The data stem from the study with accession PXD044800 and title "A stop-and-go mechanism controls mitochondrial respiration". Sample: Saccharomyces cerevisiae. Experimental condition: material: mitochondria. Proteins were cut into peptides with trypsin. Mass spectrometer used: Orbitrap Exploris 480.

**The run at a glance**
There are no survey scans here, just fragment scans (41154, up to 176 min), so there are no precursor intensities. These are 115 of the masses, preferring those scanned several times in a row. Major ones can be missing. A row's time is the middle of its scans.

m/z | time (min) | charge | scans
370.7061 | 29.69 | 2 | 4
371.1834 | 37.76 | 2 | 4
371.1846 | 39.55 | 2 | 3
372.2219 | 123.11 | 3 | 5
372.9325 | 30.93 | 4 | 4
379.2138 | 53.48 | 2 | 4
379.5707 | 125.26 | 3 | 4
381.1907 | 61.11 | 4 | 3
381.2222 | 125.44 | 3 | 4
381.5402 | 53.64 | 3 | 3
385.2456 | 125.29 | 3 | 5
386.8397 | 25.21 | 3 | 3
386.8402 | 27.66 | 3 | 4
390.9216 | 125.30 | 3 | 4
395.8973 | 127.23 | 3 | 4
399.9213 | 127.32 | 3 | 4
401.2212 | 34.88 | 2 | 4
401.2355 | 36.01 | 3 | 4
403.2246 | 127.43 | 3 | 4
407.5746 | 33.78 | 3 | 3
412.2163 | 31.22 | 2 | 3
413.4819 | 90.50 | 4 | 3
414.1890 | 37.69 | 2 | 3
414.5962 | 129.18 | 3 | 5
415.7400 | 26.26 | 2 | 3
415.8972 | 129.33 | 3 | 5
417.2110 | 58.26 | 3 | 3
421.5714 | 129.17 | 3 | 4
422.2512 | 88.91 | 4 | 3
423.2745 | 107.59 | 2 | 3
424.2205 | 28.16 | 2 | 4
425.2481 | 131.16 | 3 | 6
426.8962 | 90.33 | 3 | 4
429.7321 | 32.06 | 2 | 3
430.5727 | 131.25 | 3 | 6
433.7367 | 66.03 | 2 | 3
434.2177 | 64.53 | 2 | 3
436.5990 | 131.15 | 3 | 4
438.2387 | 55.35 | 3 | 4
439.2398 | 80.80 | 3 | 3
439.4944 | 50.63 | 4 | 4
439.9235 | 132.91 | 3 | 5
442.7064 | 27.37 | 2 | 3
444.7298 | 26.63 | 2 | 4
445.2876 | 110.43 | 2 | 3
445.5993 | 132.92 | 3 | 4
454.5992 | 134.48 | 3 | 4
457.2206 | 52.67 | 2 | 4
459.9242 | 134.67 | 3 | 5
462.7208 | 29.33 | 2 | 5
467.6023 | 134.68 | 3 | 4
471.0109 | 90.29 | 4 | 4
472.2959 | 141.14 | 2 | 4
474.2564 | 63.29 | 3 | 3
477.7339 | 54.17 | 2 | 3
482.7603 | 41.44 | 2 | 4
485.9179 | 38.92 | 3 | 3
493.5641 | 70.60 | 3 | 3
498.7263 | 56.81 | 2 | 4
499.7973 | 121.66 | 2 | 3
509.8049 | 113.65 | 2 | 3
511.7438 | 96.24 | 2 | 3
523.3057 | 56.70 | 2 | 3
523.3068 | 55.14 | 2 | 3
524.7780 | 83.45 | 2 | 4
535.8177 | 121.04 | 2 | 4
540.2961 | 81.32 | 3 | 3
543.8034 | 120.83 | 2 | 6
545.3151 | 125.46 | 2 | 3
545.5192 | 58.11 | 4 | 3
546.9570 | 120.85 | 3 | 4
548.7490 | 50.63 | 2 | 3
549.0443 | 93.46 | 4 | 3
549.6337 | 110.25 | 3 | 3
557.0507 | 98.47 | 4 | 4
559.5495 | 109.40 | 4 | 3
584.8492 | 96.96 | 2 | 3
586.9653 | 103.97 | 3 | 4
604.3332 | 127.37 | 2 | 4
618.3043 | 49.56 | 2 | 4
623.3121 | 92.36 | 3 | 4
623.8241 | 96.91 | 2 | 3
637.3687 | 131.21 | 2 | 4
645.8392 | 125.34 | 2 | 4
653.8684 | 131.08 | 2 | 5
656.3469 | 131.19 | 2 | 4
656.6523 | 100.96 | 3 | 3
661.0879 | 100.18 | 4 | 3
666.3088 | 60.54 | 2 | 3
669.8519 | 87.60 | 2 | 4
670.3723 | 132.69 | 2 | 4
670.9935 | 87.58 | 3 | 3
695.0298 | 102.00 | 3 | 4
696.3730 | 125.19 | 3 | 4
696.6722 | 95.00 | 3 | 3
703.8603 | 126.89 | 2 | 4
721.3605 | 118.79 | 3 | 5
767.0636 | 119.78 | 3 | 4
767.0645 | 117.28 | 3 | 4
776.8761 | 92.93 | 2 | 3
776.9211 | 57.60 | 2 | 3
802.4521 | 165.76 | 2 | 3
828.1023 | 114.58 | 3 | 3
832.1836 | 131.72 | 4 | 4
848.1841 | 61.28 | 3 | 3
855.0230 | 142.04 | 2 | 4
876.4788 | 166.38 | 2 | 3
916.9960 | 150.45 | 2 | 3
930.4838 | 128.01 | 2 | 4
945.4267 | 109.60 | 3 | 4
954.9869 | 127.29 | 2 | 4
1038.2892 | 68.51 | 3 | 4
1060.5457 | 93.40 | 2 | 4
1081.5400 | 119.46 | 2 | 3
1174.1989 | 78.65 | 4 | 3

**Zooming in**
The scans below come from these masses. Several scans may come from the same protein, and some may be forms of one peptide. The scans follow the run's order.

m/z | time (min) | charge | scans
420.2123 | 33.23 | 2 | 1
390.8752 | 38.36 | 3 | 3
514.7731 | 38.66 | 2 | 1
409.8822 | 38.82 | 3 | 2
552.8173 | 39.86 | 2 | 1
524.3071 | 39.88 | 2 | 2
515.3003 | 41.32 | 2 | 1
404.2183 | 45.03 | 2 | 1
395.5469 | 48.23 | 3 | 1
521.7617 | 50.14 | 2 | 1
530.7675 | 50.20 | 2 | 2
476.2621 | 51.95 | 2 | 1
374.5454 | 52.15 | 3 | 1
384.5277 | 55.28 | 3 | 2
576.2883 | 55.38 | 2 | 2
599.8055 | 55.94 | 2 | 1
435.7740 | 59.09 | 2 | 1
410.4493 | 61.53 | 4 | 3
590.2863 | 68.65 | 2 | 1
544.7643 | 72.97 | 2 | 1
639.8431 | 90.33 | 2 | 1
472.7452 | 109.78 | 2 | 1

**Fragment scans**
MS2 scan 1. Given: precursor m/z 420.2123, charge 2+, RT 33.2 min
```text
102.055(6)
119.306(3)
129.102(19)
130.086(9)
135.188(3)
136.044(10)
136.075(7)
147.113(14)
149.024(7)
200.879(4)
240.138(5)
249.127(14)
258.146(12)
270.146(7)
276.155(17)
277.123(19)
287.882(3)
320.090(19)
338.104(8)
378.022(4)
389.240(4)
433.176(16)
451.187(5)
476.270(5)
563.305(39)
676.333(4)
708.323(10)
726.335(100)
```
Assigned peaks: 147.113 (y1 +K), 276.155 (y2 +E), 389.240 (y3 +I), 476.270 (y4 +S), 563.305 (y5 +S), 726.335 (y6 +M(+31.99)), 277.123 (b2 +IM(+31.99)), 451.187 (b4 +SS), 129.102 (y1-H2O), 130.086 (y1-NH3), 258.146 (y2-H2O), 708.323 (y6-H2O), 433.176 (b4-H2O), 249.127 (a2), 320.090 (internal M(+31.99)SS-H2O), 338.104 (internal M(+31.99)SS), 102.055 (Imm-E)
Likeliest peptide: IM(+31.99)SSIEK
Probability: 90%

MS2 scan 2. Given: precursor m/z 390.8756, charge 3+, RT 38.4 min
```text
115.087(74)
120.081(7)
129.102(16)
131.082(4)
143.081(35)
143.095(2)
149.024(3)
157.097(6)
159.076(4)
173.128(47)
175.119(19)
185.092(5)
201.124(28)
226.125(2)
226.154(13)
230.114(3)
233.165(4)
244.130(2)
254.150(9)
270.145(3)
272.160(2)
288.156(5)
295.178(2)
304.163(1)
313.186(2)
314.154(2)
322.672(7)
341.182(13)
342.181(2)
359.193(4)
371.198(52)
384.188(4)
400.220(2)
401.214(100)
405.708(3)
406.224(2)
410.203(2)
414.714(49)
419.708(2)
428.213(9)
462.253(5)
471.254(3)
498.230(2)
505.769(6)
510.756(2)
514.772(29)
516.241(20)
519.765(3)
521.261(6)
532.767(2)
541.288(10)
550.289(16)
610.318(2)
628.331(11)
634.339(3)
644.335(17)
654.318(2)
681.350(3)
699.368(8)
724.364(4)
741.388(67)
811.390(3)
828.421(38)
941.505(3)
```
Assigned peaks: 175.119 (y1 +R), 304.163 (y2 +E), 401.214 (y3 +P), 516.241 (y4 +D), 644.335 (y5 +K), 322.672 (y5++), 741.388 (y6 +P), 371.198 (y6++), 828.421 (y7 +S), 414.714 (y7++), 941.505 (y8 +L), 471.254 (y8++), 514.772 (y9++ +S), 550.289 (y10++ +A), 143.081 (b2 +AA), 230.114 (b3 +S), 384.188 (y3-NH3), 498.230 (y4-H2O), 724.364 (y6-NH3), 811.390 (y7-NH3), 405.708 (y7-H2O++), 462.253 (y8-H2O++), 505.769 (y9-H2O++), 541.288 (y10-H2O++), 115.087 (a2), 131.082 (internal AS-CO), 157.097 (internal SP-CO), 159.076 (internal AS), 173.128 (internal SL-CO), 185.092 (internal SP), 201.124 (internal SL), 226.154 (internal PK), 244.130 (internal KD), 254.150 (internal ASL-H2O), 270.145 (internal SLS-H2O), 272.160 (internal ASL), 288.156 (internal SLS), 295.178 (internal SPK-H2O), 313.186 (internal SPK), 341.182 (internal PKD), 359.193 (internal ASLS), 428.213 (internal SPKD)
Likeliest peptide: AASLSPKDPER
Probability: 99%

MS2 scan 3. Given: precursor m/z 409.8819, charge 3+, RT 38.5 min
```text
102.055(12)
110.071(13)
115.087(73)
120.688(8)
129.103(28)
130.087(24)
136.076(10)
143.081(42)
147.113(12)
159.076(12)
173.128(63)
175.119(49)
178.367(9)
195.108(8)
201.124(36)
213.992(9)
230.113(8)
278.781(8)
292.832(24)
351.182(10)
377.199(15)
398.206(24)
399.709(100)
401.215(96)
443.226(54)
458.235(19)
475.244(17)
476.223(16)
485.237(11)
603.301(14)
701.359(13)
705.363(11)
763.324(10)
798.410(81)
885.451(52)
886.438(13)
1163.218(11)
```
Against scan 2, the neutral mass is about 57.02 Da heavier. Recurring here: that scan's b2, b3, y1 and y3. Shifted by that mass, divided by the ion's charge: scan 2's y5 to 701.359, y5++ to 351.182, y6 to 798.410, y6++ to 399.709, y7 to 885.451.
Assigned peaks: 175.119 (y1 +R), 401.215 (y3 +PE), 701.359 (y5 +K(+57.02)D), 351.182 (y5++), 798.410 (y6 +P), 399.709 (y6++), 885.451 (y7 +S), 443.226 (y7++), 143.081 (b2 +AA), 230.113 (b3 +S), 115.087 (a2), 159.076 (internal AS), 173.128 (internal SL-CO), 201.124 (internal SL), 398.206 (internal PK(+57.02)D), 485.237 (internal SPK(+57.02)D), 102.055 (Imm-E)
Likeliest peptide: AASLSPK(+57.02)DPER
Probability: 55%
Lower-ranked matches: AASLSPKD(+57.02)PER - 15%
Too few site-determining ions to place the modification firmly.

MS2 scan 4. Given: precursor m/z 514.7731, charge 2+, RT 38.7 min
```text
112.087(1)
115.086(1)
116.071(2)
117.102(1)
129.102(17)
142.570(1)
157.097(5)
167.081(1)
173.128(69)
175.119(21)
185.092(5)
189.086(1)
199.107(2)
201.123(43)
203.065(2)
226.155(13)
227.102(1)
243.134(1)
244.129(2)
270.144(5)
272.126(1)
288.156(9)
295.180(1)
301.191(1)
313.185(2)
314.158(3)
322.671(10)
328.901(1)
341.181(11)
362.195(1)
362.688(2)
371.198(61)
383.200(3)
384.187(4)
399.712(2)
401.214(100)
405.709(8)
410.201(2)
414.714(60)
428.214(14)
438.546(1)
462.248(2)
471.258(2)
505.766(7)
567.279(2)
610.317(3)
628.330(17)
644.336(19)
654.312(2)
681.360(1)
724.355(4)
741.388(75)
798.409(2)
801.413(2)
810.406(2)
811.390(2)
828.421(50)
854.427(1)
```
Compared with scan 2, this peptide measures about 142.07 Da lighter. The peaks in common include scan 2's y3, y5, y5++, y6, y6++, y7, y7++ and y8++.
Assigned peaks: 175.119 (y1 +R), 401.214 (y3 +PE), 644.336 (y5 +KD), 322.671 (y5++), 741.388 (y6 +P), 371.198 (y6++), 828.421 (y7 +S), 414.714 (y7++), 471.258 (y8++ +L), 201.123 (b2 +SL), 288.156 (b3 +S), 628.330 (b6 +PKD), 854.427 (b8 +PE), 383.200 (y3-H2O), 384.187 (y3-NH3), 314.158 (y5-NH3++), 362.195 (y6-H2O++), 362.688 (y6-NH3++), 810.406 (y7-H2O), 811.390 (y7-NH3), 405.709 (y7-H2O++), 462.248 (y8-H2O++), 270.144 (b3-H2O), 610.317 (b6-H2O), 173.128 (a2), 505.766 (p-H2O++), 157.097 (internal SP-CO), 167.081 (internal SP-H2O), 185.092 (internal SP), 199.107 (internal PE-CO), 226.155 (internal PK), 227.102 (internal PE), 244.129 (internal KD), 313.185 (internal SPK), 341.181 (internal PKD), 428.214 (internal SPKD), 567.279 (internal PKDPE), 112.087 (Imm-R-NH3)
Likeliest peptide: SLSPKDPER
Probability: 99%

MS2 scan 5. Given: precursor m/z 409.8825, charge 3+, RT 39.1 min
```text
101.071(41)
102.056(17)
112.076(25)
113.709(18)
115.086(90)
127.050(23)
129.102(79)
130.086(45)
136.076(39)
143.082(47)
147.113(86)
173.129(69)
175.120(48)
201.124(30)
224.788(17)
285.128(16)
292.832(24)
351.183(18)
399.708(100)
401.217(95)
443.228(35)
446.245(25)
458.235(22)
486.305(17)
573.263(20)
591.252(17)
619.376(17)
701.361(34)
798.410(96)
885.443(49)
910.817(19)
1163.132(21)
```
Assigned peaks: 175.120 (y1 +R), 401.217 (y3 +PE), 573.263 (y4 +D(+57.02)), 701.361 (y5 +K), 351.183 (y5++), 798.410 (y6 +P), 399.708 (y6++), 885.443 (y7 +S), 443.228 (y7++), 143.082 (b2 +AA), 115.086 (a2), 173.129 (internal SL-CO), 201.124 (internal SL), 102.056 (Imm-E)
Likeliest peptide: AASLSPKD(+57.02)PER
Probability: 50%
Lower-ranked matches: AASLSPKDPE(+57.02)R - 20%; AASLSPK(+57.02)DPER - 5%
Too few site-determining ions to place the modification firmly.

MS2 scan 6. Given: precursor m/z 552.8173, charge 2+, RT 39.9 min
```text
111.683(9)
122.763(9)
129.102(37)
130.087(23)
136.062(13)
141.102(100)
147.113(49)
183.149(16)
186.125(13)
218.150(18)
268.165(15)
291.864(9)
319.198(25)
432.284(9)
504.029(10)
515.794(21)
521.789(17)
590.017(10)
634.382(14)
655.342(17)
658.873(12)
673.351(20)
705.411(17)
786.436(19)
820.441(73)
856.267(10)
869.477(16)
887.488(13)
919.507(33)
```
Assigned peaks: 147.113 (y1 +K), 218.150 (y2 +A), 319.198 (y3 +T), 432.284 (y4 +I), 634.382 (y6 +TT), 705.411 (y7 +A), 820.441 (y8 +D), 919.507 (y9 +V), 673.351 (b6), 786.436 (b7 +I), 887.488 (b8 +T), 129.102 (y1-H2O), 130.087 (y1-NH3), 268.165 (b2-NH3), 655.342 (b6-H2O), 869.477 (b8-H2O)
Likeliest peptide: K(+57.02)VDATTITAK
Probability: 50%
Lower-ranked matches: (+57.02)-KVDATTITAK - 35%
Too few site-determining ions to place the modification firmly.

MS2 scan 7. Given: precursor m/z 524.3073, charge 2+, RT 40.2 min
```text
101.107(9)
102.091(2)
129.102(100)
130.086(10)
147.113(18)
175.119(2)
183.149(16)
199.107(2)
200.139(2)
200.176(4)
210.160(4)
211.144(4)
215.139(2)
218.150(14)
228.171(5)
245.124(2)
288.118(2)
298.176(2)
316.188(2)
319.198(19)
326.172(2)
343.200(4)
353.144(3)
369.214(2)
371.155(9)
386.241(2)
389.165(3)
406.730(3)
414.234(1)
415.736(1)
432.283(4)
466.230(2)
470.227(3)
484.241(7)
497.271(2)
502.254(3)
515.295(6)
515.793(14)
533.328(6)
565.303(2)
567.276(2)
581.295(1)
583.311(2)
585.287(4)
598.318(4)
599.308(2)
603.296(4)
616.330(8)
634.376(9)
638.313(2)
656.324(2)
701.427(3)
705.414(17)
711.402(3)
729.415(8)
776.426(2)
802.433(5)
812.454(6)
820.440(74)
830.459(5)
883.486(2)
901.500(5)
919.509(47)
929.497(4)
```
Assigned peaks: 147.113 (y1 +K), 218.150 (y2 +A), 319.198 (y3 +T), 432.283 (y4 +I), 533.328 (y5 +T), 634.376 (y6 +T), 705.414 (y7 +A), 820.440 (y8 +D), 919.509 (y9 +V), 228.171 (b2 +KV), 343.200 (b3 +D), 414.234 (b4 +A), 616.330 (b6 +TT), 729.415 (b7 +I), 830.459 (b8 +T), 415.736 (b8++), 901.500 (b9 +A), 129.102 (y1-H2O), 130.086 (y1-NH3), 200.139 (y2-H2O), 802.433 (y8-H2O), 210.160 (b2-H2O), 211.144 (b2-NH3), 326.172 (b3-NH3), 497.271 (b5-H2O), 598.318 (b6-H2O), 599.308 (b6-NH3), 711.402 (b7-H2O), 812.454 (b8-H2O), 406.730 (b8-H2O++), 883.486 (b9-H2O), 101.107 (a1), 200.176 (a2), 386.241 (a4), 515.295 (p-H2O++), 515.793 (p-NH3++), 215.139 (internal TI), 288.118 (internal DAT), 298.176 (internal TTI-H2O), 316.188 (internal TTI), 389.165 (internal DATT)
Likeliest peptide: KVDATTITAK
Probability: 99%

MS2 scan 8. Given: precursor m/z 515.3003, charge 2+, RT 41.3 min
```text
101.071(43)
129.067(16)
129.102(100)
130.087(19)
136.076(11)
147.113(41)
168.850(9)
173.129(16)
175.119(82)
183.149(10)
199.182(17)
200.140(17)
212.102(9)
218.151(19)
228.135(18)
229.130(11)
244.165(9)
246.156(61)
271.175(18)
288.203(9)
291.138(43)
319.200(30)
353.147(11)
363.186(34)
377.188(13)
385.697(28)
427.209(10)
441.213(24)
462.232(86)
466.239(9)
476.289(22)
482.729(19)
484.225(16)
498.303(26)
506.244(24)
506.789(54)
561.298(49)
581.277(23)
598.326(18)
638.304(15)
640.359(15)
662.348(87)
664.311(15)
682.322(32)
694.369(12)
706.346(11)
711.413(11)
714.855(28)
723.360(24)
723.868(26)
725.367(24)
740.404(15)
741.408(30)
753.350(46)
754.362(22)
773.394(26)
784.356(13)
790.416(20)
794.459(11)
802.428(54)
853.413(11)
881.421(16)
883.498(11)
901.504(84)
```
Assigned peaks: 147.113 (y1 +K), 218.151 (y2 +A), 319.200 (y3 +T), 802.428 (y8), 901.504 (y9 +V), 598.326 (b6), 711.413 (b7 +I), 883.498 (b9 +TA), 129.102 (y1-H2O), 130.087 (y1-NH3), 200.140 (y2-H2O), 694.369 (b7-NH3), 794.459 (b8-H2O), 506.789 (p-NH3++)
Likeliest peptide: KVD(-18.01)ATTITAK
Probability: 30%
Lower-ranked matches: KVDATT(-18.01)ITAK - 25%; KVDAT(-18.01)TITAK - 25%
Too few site-determining ions to place the modification firmly.

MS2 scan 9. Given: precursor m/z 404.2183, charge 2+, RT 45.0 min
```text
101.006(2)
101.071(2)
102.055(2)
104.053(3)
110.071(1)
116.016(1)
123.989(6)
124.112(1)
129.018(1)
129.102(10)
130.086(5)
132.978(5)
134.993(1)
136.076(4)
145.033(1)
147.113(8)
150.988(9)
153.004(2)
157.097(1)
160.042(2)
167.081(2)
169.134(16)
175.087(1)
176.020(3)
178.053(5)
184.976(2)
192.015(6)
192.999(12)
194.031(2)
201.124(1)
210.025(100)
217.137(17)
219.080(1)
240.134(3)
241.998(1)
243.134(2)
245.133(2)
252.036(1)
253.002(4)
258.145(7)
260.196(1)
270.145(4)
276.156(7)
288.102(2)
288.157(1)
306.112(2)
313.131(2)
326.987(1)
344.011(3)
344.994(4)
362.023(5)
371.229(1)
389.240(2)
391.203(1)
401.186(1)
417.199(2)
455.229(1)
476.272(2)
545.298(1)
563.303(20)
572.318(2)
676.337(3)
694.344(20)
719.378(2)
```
Compared with scan 1, this peptide measures about 31.99 Da lighter. The peaks in common include that scan's y1, y2, y3, y4 and y5. Shifted by that mass: scan 1's b2 to 245.133, y6 to 694.344.
Assigned peaks: 147.113 (y1 +K), 276.156 (y2 +E), 389.240 (y3 +I), 476.272 (y4 +S), 563.303 (y5 +S), 694.344 (y6 +M), 245.133 (b2 +IM), 129.102 (y1-H2O), 130.086 (y1-NH3), 258.145 (y2-H2O), 371.229 (y3-H2O), 545.298 (y5-H2O), 676.337 (y6-H2O), 401.186 (b4-H2O), 217.137 (a2), 270.145 (internal SSI-H2O), 288.102 (internal MSS-H2O), 288.157 (internal SSI), 306.112 (internal MSS), 417.199 (internal SSIE), 102.055 (Imm-E), 104.053 (Imm-M)
Likeliest peptide: IMSSIEK
Probability: 99%

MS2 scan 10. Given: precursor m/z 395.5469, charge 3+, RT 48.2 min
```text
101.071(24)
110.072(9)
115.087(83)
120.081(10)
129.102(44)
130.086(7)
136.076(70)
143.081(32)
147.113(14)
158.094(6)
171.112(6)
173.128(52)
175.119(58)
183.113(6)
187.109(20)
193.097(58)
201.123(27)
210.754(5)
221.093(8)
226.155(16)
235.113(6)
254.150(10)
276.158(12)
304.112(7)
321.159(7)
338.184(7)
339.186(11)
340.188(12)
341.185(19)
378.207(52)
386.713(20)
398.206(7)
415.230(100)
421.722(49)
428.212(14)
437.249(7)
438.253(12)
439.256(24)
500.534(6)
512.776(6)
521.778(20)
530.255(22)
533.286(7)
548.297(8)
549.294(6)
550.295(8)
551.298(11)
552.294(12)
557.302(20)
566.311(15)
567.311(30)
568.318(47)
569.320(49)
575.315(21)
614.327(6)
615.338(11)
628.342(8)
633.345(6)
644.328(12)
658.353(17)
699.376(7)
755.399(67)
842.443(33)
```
Against scan 2, this peptide measures about 14.01 Da heavier. The peaks in common include scan 2's b2 and y1. Shifted by that mass, divided by the ion's charge: scan 2's y3 to 415.230, y4 to 530.255, y5 to 658.353, y6 to 755.399, y6++ to 378.207.
Assigned peaks: 175.119 (y1 +R), 415.230 (y3 +PE(+14.02)), 530.255 (y4 +D), 658.353 (y5 +K), 755.399 (y6 +P), 378.207 (y6++), 842.443 (y7 +S), 421.722 (y7++), 521.778 (y9++ +SL), 557.302 (y10++ +A), 143.081 (b2 +AA), 158.094 (y1-NH3), 398.206 (y3-NH3), 512.776 (y9-H2O++), 548.297 (y10-H2O++), 115.087 (a2), 173.128 (internal SL-CO), 183.113 (internal SL-H2O), 201.123 (internal SL), 226.155 (internal PK), 341.185 (internal PKD), 428.212 (internal SPKD)
Likeliest peptide: AASLSPKDPE(+14.02)R
Probability: 90%

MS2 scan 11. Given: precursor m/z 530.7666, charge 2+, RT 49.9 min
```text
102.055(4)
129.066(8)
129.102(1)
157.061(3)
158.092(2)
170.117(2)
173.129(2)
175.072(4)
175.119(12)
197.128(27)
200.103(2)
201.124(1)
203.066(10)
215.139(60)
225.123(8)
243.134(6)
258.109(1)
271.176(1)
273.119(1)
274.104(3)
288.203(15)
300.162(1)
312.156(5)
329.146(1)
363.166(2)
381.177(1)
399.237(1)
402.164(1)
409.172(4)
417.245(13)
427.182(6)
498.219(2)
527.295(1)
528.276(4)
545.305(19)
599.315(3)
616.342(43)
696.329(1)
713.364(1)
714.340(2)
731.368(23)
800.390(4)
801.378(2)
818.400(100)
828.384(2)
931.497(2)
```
Assigned peaks: 175.119 (y1 +R), 288.203 (y2 +I), 417.245 (y3 +E), 545.305 (y4 +Q), 616.342 (y5 +A), 731.368 (y6 +D), 818.400 (y7 +S), 243.134 (b2 +EI), 158.092 (y1-NH3), 271.176 (y2-NH3), 399.237 (y3-H2O), 527.295 (y4-H2O), 528.276 (y4-NH3), 599.315 (y5-NH3), 300.162 (y5-NH3++), 713.364 (y6-H2O), 714.340 (y6-NH3), 800.390 (y7-H2O), 801.378 (y7-NH3), 225.123 (b2-H2O), 312.156 (b3-H2O), 427.182 (b4-H2O), 498.219 (b5-H2O), 102.055 (a1), 215.139 (a2), 173.129 (internal IS-CO), 175.072 (internal SD-CO), 200.103 (internal AQ), 201.124 (internal IS), 203.066 (internal SD), 258.109 (internal QE), 274.104 (internal SDA), 329.146 (internal AQE), 402.164 (internal SDAQ)
Likeliest peptide: EISDAQEIR
Probability: 99%

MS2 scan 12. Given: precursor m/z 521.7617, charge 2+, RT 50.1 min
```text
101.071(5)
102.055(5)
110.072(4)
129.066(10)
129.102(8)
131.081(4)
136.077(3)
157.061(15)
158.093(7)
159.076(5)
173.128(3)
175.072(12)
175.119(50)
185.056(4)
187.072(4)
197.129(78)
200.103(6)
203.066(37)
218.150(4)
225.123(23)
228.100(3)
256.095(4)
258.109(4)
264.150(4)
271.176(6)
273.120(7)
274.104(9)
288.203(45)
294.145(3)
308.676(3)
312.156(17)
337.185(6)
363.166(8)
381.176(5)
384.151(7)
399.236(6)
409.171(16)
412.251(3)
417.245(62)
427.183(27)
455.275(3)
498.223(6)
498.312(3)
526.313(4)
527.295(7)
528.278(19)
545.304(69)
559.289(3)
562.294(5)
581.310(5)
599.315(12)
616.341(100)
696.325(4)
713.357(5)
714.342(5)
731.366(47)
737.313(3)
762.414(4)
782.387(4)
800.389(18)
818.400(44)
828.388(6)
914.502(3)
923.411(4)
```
Compared with scan 11, the neutral mass is about 18.01 Da lighter. Recurring here: scan 11's y1, y2, y3, y4, y5, y6 and y7. Moved by the same mass: that scan's b2 to 225.123.
Assigned peaks: 175.119 (y1 +R), 288.203 (y2 +I), 417.245 (y3 +E), 545.304 (y4 +Q), 616.341 (y5 +A), 308.676 (y5++), 731.366 (y6 +D), 818.400 (y7 +S), 225.123 (b2 +(-18.01)-EI), 312.156 (b3 +S), 427.183 (b4 +D), 498.223 (b5 +A), 158.093 (y1-NH3), 271.176 (y2-NH3), 399.236 (y3-H2O), 527.295 (y4-H2O), 528.278 (y4-NH3), 264.150 (y4-H2O++), 599.315 (y5-NH3), 713.357 (y6-H2O), 714.342 (y6-NH3), 800.389 (y7-H2O), 294.145 (b3-H2O), 409.171 (b4-H2O), 737.313 (b7-H2O), 197.129 (a2), 159.076 (internal DA-CO), 175.072 (internal SD-CO), 185.056 (internal SD-H2O), 187.072 (internal DA), 200.103 (internal AQ), 203.066 (internal SD), 256.095 (internal SDA-H2O), 258.109 (internal QE), 274.104 (internal SDA), 101.071 (Imm-Q), 102.055 (Imm-E)
Likeliest peptide: (-18.01)-EISDAQEIR
Probability: 75%

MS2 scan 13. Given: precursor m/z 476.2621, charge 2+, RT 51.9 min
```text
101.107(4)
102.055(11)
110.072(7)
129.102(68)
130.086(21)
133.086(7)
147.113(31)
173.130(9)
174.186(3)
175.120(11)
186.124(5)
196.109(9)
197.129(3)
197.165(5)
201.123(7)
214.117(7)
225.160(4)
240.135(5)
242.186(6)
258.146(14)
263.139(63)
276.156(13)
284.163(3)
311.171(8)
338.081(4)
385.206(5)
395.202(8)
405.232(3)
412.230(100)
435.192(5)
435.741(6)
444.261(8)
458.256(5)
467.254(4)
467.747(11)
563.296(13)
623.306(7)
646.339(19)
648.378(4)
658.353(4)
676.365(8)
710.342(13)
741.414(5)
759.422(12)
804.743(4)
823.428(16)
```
Compared with scan 1, this peptide measures about 112.10 Da heavier. Shared peaks include that scan's y1 and y2. Moved by the same mass: scan 1's b4 to 563.296 (b5 here).
Assigned peaks: 147.113 (y1 +K), 276.156 (y2 +E), 710.342 (y6), 823.428 (y7 +I), 242.186 (b2 +KI), 563.296 (b5 +M(+15.99)SS), 676.365 (b6 +I), 129.102 (y1-H2O), 130.086 (y1-NH3), 258.146 (y2-H2O), 458.256 (y4-H2O), 646.339 (y6-CH4SO), 759.422 (y7-CH4SO), 225.160 (b2-NH3), 658.353 (b6-H2O), 741.414 (b7-CH4SO), 101.107 (a1), 648.378 (a6), 444.261 (p-CH4SO++), 467.254 (p-H2O++), 467.747 (p-NH3++), 435.192 (internal IM(+15.99)SS), 102.055 (Imm-E)
Likeliest peptide: KIM(+15.99)SSIEK
Probability: 99%

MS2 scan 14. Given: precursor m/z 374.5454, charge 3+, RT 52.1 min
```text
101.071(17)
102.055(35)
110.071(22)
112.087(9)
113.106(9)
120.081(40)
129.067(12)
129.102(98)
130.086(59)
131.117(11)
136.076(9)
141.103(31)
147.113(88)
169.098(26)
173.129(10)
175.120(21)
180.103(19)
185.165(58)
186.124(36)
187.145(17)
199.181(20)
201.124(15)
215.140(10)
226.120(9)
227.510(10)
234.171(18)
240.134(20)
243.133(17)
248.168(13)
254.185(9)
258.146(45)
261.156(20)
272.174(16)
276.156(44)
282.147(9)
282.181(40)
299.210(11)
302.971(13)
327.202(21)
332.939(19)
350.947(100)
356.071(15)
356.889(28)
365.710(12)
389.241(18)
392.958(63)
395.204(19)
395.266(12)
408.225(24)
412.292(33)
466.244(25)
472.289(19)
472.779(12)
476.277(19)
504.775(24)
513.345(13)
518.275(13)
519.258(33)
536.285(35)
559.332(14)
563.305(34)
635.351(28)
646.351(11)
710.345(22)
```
Compared with scan 13, the neutral mass is about 170.10 Da heavier. Recurring here: scan 13's y1, y2 and y6. Shifted by that mass: scan 13's b2 to 412.292 (b3 here).
Assigned peaks: 147.113 (y1 +K), 276.156 (y2 +E), 389.241 (y3 +I), 476.277 (y4 +S), 563.305 (y5 +S), 710.345 (y6 +M(+15.99)), 504.775 (y8++ +K(+57.02)I), 299.210 (b2 +LK(+57.02)), 412.292 (b3 +I), 559.332 (b4 +M(+15.99)), 646.351 (b5 +S), 129.102 (y1-H2O), 130.086 (y1-NH3), 258.146 (y2-H2O), 472.779 (y8-CH4SO++), 282.181 (b2-NH3), 141.103 (b2-H2O++), 395.266 (b3-NH3), 102.055 (Imm-E)
Likeliest peptide: LK(+57.02)IM(+15.99)SSIEK
Probability: 80%
Lower-ranked matches: (+57.02)-LKIM(+15.99)SSIEK - 10%
Too few site-determining ions to place the modification firmly.

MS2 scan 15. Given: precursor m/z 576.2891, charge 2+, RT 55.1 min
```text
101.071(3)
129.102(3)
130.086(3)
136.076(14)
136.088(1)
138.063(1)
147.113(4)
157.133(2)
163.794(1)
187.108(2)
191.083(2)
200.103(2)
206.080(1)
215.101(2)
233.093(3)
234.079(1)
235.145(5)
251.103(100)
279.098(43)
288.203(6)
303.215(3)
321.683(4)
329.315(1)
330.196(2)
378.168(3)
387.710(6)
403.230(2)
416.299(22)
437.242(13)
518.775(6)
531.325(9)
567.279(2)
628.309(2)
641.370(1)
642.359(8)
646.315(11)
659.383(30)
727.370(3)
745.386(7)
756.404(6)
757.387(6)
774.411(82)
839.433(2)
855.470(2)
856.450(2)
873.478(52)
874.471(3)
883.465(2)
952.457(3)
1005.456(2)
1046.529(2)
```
Assigned peaks: 147.113 (y1 +K), 303.215 (y2 +R), 416.299 (y3 +L), 531.325 (y4 +D), 659.383 (y5 +Q), 330.196 (y5++), 774.411 (y6 +D), 387.710 (y6++), 873.478 (y7 +V), 437.242 (y7++), 518.775 (y8++ +Y), 279.098 (b2 +DY), 378.168 (b3 +V), 1005.456 (b8), 129.102 (y1-H2O), 130.086 (y1-NH3), 641.370 (y5-H2O), 642.359 (y5-NH3), 321.683 (y5-NH3++), 756.404 (y6-H2O), 757.387 (y6-NH3), 855.470 (y7-H2O), 856.450 (y7-NH3), 251.103 (a2), 567.279 (p-H2O++), 187.108 (internal VD-CO), 215.101 (internal VD), 101.071 (Imm-Q), 136.076 (Imm-Y)
Likeliest peptide: DYVDQDLRK
Probability: 99%

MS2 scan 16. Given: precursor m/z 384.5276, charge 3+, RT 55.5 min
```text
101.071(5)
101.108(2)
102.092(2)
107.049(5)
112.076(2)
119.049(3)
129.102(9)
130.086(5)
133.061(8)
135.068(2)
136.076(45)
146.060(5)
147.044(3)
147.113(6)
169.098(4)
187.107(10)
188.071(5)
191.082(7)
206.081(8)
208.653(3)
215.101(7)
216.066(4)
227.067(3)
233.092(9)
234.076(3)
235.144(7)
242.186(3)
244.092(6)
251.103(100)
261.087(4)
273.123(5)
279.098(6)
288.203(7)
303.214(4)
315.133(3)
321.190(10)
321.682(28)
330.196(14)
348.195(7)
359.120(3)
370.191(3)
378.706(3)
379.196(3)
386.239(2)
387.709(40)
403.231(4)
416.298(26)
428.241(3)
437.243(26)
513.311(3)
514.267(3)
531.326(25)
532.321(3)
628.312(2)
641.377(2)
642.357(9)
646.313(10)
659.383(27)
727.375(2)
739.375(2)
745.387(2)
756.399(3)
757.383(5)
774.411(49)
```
Same neutral mass as scan 15, in a different charge state and at about the same time. Shared peaks include scan 15's y2, y3, y4, y5, y5++, y6, y6++ and y7++.
Assigned peaks: 147.113 (y1 +K), 303.214 (y2 +R), 416.298 (y3 +L), 208.653 (y3++), 531.326 (y4 +D), 659.383 (y5 +Q), 330.196 (y5++), 774.411 (y6 +D), 387.709 (y6++), 437.243 (y7++ +V), 279.098 (b2 +DY), 129.102 (y1-H2O), 130.086 (y1-NH3), 513.311 (y4-H2O), 641.377 (y5-H2O), 642.357 (y5-NH3), 321.190 (y5-H2O++), 321.682 (y5-NH3++), 756.399 (y6-H2O), 757.383 (y6-NH3), 378.706 (y6-H2O++), 379.196 (y6-NH3++), 428.241 (y7-H2O++), 261.087 (b2-H2O), 251.103 (a2), 187.107 (internal VD-CO), 215.101 (internal VD), 244.092 (internal DQ), 359.120 (internal DQD), 101.071 (Imm-Q), 101.108 (Imm-K), 136.076 (Imm-Y)
Likeliest peptide: DYVDQDLRK
Probability: 99%

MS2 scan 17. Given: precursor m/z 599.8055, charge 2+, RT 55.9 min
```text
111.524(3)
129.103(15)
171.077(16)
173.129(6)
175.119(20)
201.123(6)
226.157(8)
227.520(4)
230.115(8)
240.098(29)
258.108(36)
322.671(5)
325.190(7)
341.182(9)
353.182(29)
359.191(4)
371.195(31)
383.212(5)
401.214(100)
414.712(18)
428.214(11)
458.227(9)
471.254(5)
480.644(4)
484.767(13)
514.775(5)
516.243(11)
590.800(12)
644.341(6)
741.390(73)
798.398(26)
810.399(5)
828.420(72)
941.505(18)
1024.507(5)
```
Compared with scan 2, the neutral mass is about 27.99 Da heavier. Shared peaks include scan 2's y5, y5++, y6, y7, y7++, y8, y8++ and y9++. Moved by the same mass: that scan's b2 to 171.077, b3 to 258.108.
Assigned peaks: 175.119 (y1 +R), 401.214 (y3 +PE), 516.243 (y4 +D), 644.341 (y5 +K), 322.671 (y5++), 741.390 (y6 +P), 828.420 (y7 +S), 414.712 (y7++), 941.505 (y8 +L), 471.254 (y8++), 514.775 (y9++ +S), 171.077 (b2 +(+27.99)-AA), 258.108 (b3 +S), 371.195 (b4 +L), 458.227 (b5 +S), 798.398 (b8 +PKD), 1024.507 (b10 +PE), 810.399 (y7-H2O), 240.098 (b3-H2O), 353.182 (b4-H2O), 230.115 (a3), 590.800 (p-H2O++), 173.129 (internal SL-CO), 201.123 (internal SL), 226.157 (internal PK), 341.182 (internal PKD), 359.191 (internal ASLS), 428.214 (internal SPKD)
Likeliest peptide: (+27.99)-AASLSPKDPER
Probability: 90%

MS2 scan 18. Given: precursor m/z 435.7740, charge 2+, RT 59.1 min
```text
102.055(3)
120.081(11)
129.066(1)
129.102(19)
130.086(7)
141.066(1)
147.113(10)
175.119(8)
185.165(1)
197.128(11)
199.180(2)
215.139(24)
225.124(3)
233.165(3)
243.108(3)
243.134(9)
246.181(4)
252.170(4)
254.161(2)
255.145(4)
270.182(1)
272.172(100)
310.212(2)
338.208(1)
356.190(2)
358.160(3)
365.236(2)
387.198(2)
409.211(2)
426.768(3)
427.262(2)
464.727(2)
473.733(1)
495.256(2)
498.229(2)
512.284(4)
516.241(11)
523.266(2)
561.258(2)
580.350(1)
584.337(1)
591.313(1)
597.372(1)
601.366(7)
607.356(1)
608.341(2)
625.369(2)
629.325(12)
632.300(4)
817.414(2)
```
Assigned peaks: 147.113 (y1 +K), 246.181 (y2 +V), 601.366 (y5 +NQI), 365.236 (y6++ +K), 270.182 (b2 +(+27.99)-LK), 512.284 (b4 +NQ), 625.369 (b5 +I), 129.102 (y1-H2O), 130.086 (y1-NH3), 584.337 (y5-NH3), 252.170 (b2-H2O), 495.256 (b4-NH3), 607.356 (b5-H2O), 608.341 (b5-NH3), 597.372 (a5), 426.768 (p-H2O++), 427.262 (p-NH3++)
Likeliest peptide: (+27.99)-LKNQIVK
Probability: 85%

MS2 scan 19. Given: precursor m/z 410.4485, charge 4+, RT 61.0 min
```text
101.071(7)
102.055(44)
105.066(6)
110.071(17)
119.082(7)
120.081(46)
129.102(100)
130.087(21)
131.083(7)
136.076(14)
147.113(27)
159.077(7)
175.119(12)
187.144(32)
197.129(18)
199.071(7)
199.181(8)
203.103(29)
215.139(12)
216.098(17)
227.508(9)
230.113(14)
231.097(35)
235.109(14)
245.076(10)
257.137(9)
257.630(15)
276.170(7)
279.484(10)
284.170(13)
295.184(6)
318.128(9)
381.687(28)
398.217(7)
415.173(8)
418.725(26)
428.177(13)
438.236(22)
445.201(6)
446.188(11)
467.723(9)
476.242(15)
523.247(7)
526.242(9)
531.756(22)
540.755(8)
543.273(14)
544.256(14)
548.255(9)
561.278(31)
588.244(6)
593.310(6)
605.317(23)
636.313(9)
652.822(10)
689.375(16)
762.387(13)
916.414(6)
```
Assigned peaks: 147.113 (y1 +K), 284.170 (y2 +H), 398.217 (y3 +N), 561.278 (y4 +Y), 689.375 (y5 +K), 418.725 (y6++ +F), 279.484 (y6+++), 476.242 (y7++ +D), 540.755 (y8++ +E), 231.097 (b2 +TQ(+0.98)), 318.128 (b3 +S), 446.188 (b4 +Q), 129.102 (y1-H2O), 130.087 (y1-NH3), 544.256 (y4-NH3), 467.723 (y7-NH3++), 531.756 (y8-H2O++), 652.822 (y10-NH3++), 428.177 (b4-H2O), 203.103 (a2), 216.098 (internal SQ), 245.076 (internal ED), 276.170 (internal FK), 415.173 (internal YNH), 101.071 (Imm-Q), 102.055 (Imm-E), 110.071 (Imm-H), 120.081 (Imm-F), 136.076 (Imm-Y)
Likeliest peptide: TQ(+0.98)SQIEDFKYNHK
Probability: 85%
Lower-ranked matches: TQSQ(+0.98)IEDFKYNHK - 15%
Too few site-determining ions to place the modification firmly.

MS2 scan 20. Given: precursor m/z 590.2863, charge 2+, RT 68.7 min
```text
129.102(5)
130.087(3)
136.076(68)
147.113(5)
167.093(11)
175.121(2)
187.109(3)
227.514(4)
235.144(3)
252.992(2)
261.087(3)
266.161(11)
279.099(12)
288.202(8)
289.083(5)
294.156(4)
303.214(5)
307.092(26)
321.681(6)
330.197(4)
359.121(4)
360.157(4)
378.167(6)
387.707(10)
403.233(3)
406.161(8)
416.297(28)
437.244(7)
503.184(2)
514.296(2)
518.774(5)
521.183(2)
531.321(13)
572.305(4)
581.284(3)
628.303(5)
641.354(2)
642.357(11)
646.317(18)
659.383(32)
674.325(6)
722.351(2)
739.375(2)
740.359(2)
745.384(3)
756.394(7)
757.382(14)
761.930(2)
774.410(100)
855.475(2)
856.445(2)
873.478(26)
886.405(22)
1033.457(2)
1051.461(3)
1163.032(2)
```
Relative to scan 15, the neutral mass is about 27.99 Da heavier. Recurring here: scan 15's y4, y5, y5++, y6, y6++, y7, y7++ and y8++. Shifted by that mass: scan 15's b2 to 307.092, b3 to 406.161, b8 to 1033.457.
Assigned peaks: 147.113 (y1 +K), 303.214 (y2 +R), 416.297 (y3 +L), 531.321 (y4 +D), 659.383 (y5 +Q), 330.197 (y5++), 774.410 (y6 +D), 387.707 (y6++), 873.478 (y7 +V), 437.244 (y7++), 518.774 (y8++ +Y), 307.092 (b2 +(+27.99)-DY), 406.161 (b3 +V), 521.183 (b4 +D), 1033.457 (b8), 129.102 (y1-H2O), 130.087 (y1-NH3), 514.296 (y4-NH3), 642.357 (y5-NH3), 321.681 (y5-NH3++), 756.394 (y6-H2O), 757.382 (y6-NH3), 855.475 (y7-H2O), 856.445 (y7-NH3), 289.083 (b2-H2O), 279.099 (a2), 378.167 (a3), 581.284 (p-H2O++), 359.121 (internal DQD), 136.076 (Imm-Y)
Likeliest peptide: (+27.99)-DYVDQDLRK
Probability: 85%

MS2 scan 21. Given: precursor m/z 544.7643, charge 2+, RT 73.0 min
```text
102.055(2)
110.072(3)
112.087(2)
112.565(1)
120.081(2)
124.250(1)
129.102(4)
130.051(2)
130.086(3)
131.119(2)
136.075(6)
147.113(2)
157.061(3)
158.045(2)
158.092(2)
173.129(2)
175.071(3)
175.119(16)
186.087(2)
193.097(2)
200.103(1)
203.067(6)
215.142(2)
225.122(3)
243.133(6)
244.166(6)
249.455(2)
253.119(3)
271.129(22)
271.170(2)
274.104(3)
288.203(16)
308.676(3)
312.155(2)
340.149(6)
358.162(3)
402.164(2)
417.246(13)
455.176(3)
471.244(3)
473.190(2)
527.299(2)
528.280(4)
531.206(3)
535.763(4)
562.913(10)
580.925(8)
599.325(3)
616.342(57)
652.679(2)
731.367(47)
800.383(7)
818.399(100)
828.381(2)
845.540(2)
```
Relative to scan 11, the neutral mass is about 28.00 Da heavier. Recurring here: that scan's y1, y2, y3, y5, y6 and y7. Moved by the same mass: that scan's b2 to 271.129.
Assigned peaks: 175.119 (y1 +R), 288.203 (y2 +I), 417.246 (y3 +E), 616.342 (y5 +AQ), 308.676 (y5++), 731.367 (y6 +D), 818.399 (y7 +S), 158.045 (b1 +(+27.99)-E), 271.129 (b2 +I), 358.162 (b3 +S), 473.190 (b4 +D), 158.092 (y1-NH3), 527.299 (y4-H2O), 528.280 (y4-NH3), 800.383 (y7-H2O), 253.119 (b2-H2O), 340.149 (b3-H2O), 455.176 (b4-H2O), 130.051 (a1), 243.133 (a2), 535.763 (p-H2O++), 175.071 (internal SD-CO), 200.103 (internal AQ), 203.067 (internal SD), 274.104 (internal SDA), 402.164 (internal SDAQ), 102.055 (Imm-E), 112.087 (Imm-R-NH3)
Likeliest peptide: (+27.99)-EISDAQEIR
Probability: 90%

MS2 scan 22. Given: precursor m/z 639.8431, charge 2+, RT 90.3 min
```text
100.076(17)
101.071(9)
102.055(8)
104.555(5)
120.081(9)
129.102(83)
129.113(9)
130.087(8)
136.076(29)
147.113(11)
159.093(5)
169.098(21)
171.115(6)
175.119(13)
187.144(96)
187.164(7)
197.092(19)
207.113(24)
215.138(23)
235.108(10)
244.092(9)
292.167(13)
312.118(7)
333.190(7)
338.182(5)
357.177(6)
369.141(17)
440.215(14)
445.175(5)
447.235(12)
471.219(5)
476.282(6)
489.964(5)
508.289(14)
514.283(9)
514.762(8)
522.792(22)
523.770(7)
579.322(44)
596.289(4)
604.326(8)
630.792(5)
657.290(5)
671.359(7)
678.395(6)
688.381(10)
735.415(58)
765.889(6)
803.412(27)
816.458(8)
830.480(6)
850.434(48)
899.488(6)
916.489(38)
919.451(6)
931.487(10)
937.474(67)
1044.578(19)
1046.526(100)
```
Assigned peaks: 147.113 (y1 +K), 333.190 (y2 +W), 447.235 (y3 +N), 688.381 (y5 +QL), 803.412 (y6 +D), 916.489 (y7 +I), 1044.578 (y8 +K), 522.792 (y8++), 604.326 (y9++ +Y), 235.108 (b2 +AY), 476.282 (b4 +KI), 129.102 (y1-H2O), 130.087 (y1-NH3), 671.359 (y5-NH3), 514.283 (y8-NH3++), 207.113 (a2), 357.177 (internal IDQ), 471.219 (internal DQLN), 101.071 (Imm-Q), 136.076 (Imm-Y), 159.093 (Imm-W)
Likeliest peptide: AYKIDQLNWK
Probability: 99%

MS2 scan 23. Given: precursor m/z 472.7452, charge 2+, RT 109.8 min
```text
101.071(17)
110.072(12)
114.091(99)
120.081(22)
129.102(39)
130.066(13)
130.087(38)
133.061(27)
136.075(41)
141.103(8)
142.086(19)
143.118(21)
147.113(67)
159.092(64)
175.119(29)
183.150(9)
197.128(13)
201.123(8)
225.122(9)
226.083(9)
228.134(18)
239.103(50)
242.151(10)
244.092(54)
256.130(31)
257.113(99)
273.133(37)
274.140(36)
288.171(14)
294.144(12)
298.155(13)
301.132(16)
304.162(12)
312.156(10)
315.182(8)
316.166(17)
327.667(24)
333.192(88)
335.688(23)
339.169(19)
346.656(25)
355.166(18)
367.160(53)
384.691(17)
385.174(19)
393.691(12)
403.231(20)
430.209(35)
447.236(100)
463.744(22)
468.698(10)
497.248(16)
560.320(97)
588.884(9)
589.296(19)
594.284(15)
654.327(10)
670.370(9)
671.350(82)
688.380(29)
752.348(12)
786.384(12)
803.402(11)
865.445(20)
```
Against scan 22, this peptide measures about 334.20 Da lighter. Shared peaks include that scan's y1, y2, y3, y5 and y6. Moved by the same mass: scan 22's b4 to 142.086 (b1 here).
Assigned peaks: 147.113 (y1 +K), 333.192 (y2 +W), 447.236 (y3 +N), 560.320 (y4 +L), 688.380 (y5 +Q), 803.402 (y6 +D), 142.086 (b1 +(+27.99)-I), 257.113 (b2 +D), 385.174 (b3 +Q), 129.102 (y1-H2O), 130.087 (y1-NH3), 315.182 (y2-H2O), 316.166 (y2-NH3), 430.209 (y3-NH3), 671.350 (y5-NH3), 786.384 (y6-NH3), 393.691 (y6-NH3++), 239.103 (b2-H2O), 367.160 (b3-H2O), 594.284 (b5-H2O), 114.091 (a1), 463.744 (p-H2O++), 228.134 (internal LN), 242.151 (internal QL), 244.092 (internal DQ), 273.133 (internal NW-CO), 301.132 (internal NW), 101.071 (Imm-Q), 159.092 (Imm-W)
Likeliest peptide: (+27.99)-IDQLNWK
Probability: 90%

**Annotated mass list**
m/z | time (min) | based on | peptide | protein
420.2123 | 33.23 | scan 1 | IM(+31.99)SSIEK | NDE1
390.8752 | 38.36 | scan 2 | AASLSPKDPER | NDE1
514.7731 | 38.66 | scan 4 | SLSPKDPER | NDE1
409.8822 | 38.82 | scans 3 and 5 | AASLSPK(+57.02)DPER (uncertain) | NDE1, if the peptide is right
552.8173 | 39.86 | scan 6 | K(+57.02)VDATTITAK (site uncertain) | NDE1
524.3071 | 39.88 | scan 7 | KVDATTITAK | NDE1
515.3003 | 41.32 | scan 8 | KVD(-18.01)ATTITAK (site uncertain) | NDE1
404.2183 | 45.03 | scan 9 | IMSSIEK | NDE1
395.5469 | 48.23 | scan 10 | AASLSPKDPE(+14.02)R | NDE1
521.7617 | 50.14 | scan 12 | (-18.01)-EISDAQEIR (uncertain) | NDE1, if the peptide is right
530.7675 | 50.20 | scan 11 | EISDAQEIR | NDE1
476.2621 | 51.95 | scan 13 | KIM(+15.99)SSIEK | NDE1
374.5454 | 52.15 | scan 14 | LK(+57.02)IM(+15.99)SSIEK (site uncertain) | NDE1
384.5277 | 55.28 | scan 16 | DYVDQDLRK | NDE1
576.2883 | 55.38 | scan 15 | DYVDQDLRK | NDE1
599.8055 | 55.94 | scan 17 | (+27.99)-AASLSPKDPER | NDE1
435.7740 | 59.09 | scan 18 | (+27.99)-LKNQIVK | NDE1
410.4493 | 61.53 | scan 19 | TQ(+0.98)SQIEDFKYNHK (site uncertain) | NDE1
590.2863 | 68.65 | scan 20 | (+27.99)-DYVDQDLRK | NDE1
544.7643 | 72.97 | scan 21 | (+27.99)-EISDAQEIR | NDE1
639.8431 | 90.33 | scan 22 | AYKIDQLNWK | NDE1
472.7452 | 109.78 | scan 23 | (+27.99)-IDQLNWK | NDE1

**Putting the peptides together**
- Scans 1, 2, 4, 6, 7, 8, 9, 10, 11, 13, 14, 15, 16, 17, 18, 19, 20, 21, 22 and 23: 12 peptides of External NADH-ubiquinone oxidoreductase 1, mitochondrial (NDE1, P40215). These scans cover residues 243-271, 295-303, 354-363, 453-462 and 475-494 of its 560 residues. Scans 3, 5 and 12 may belong here too.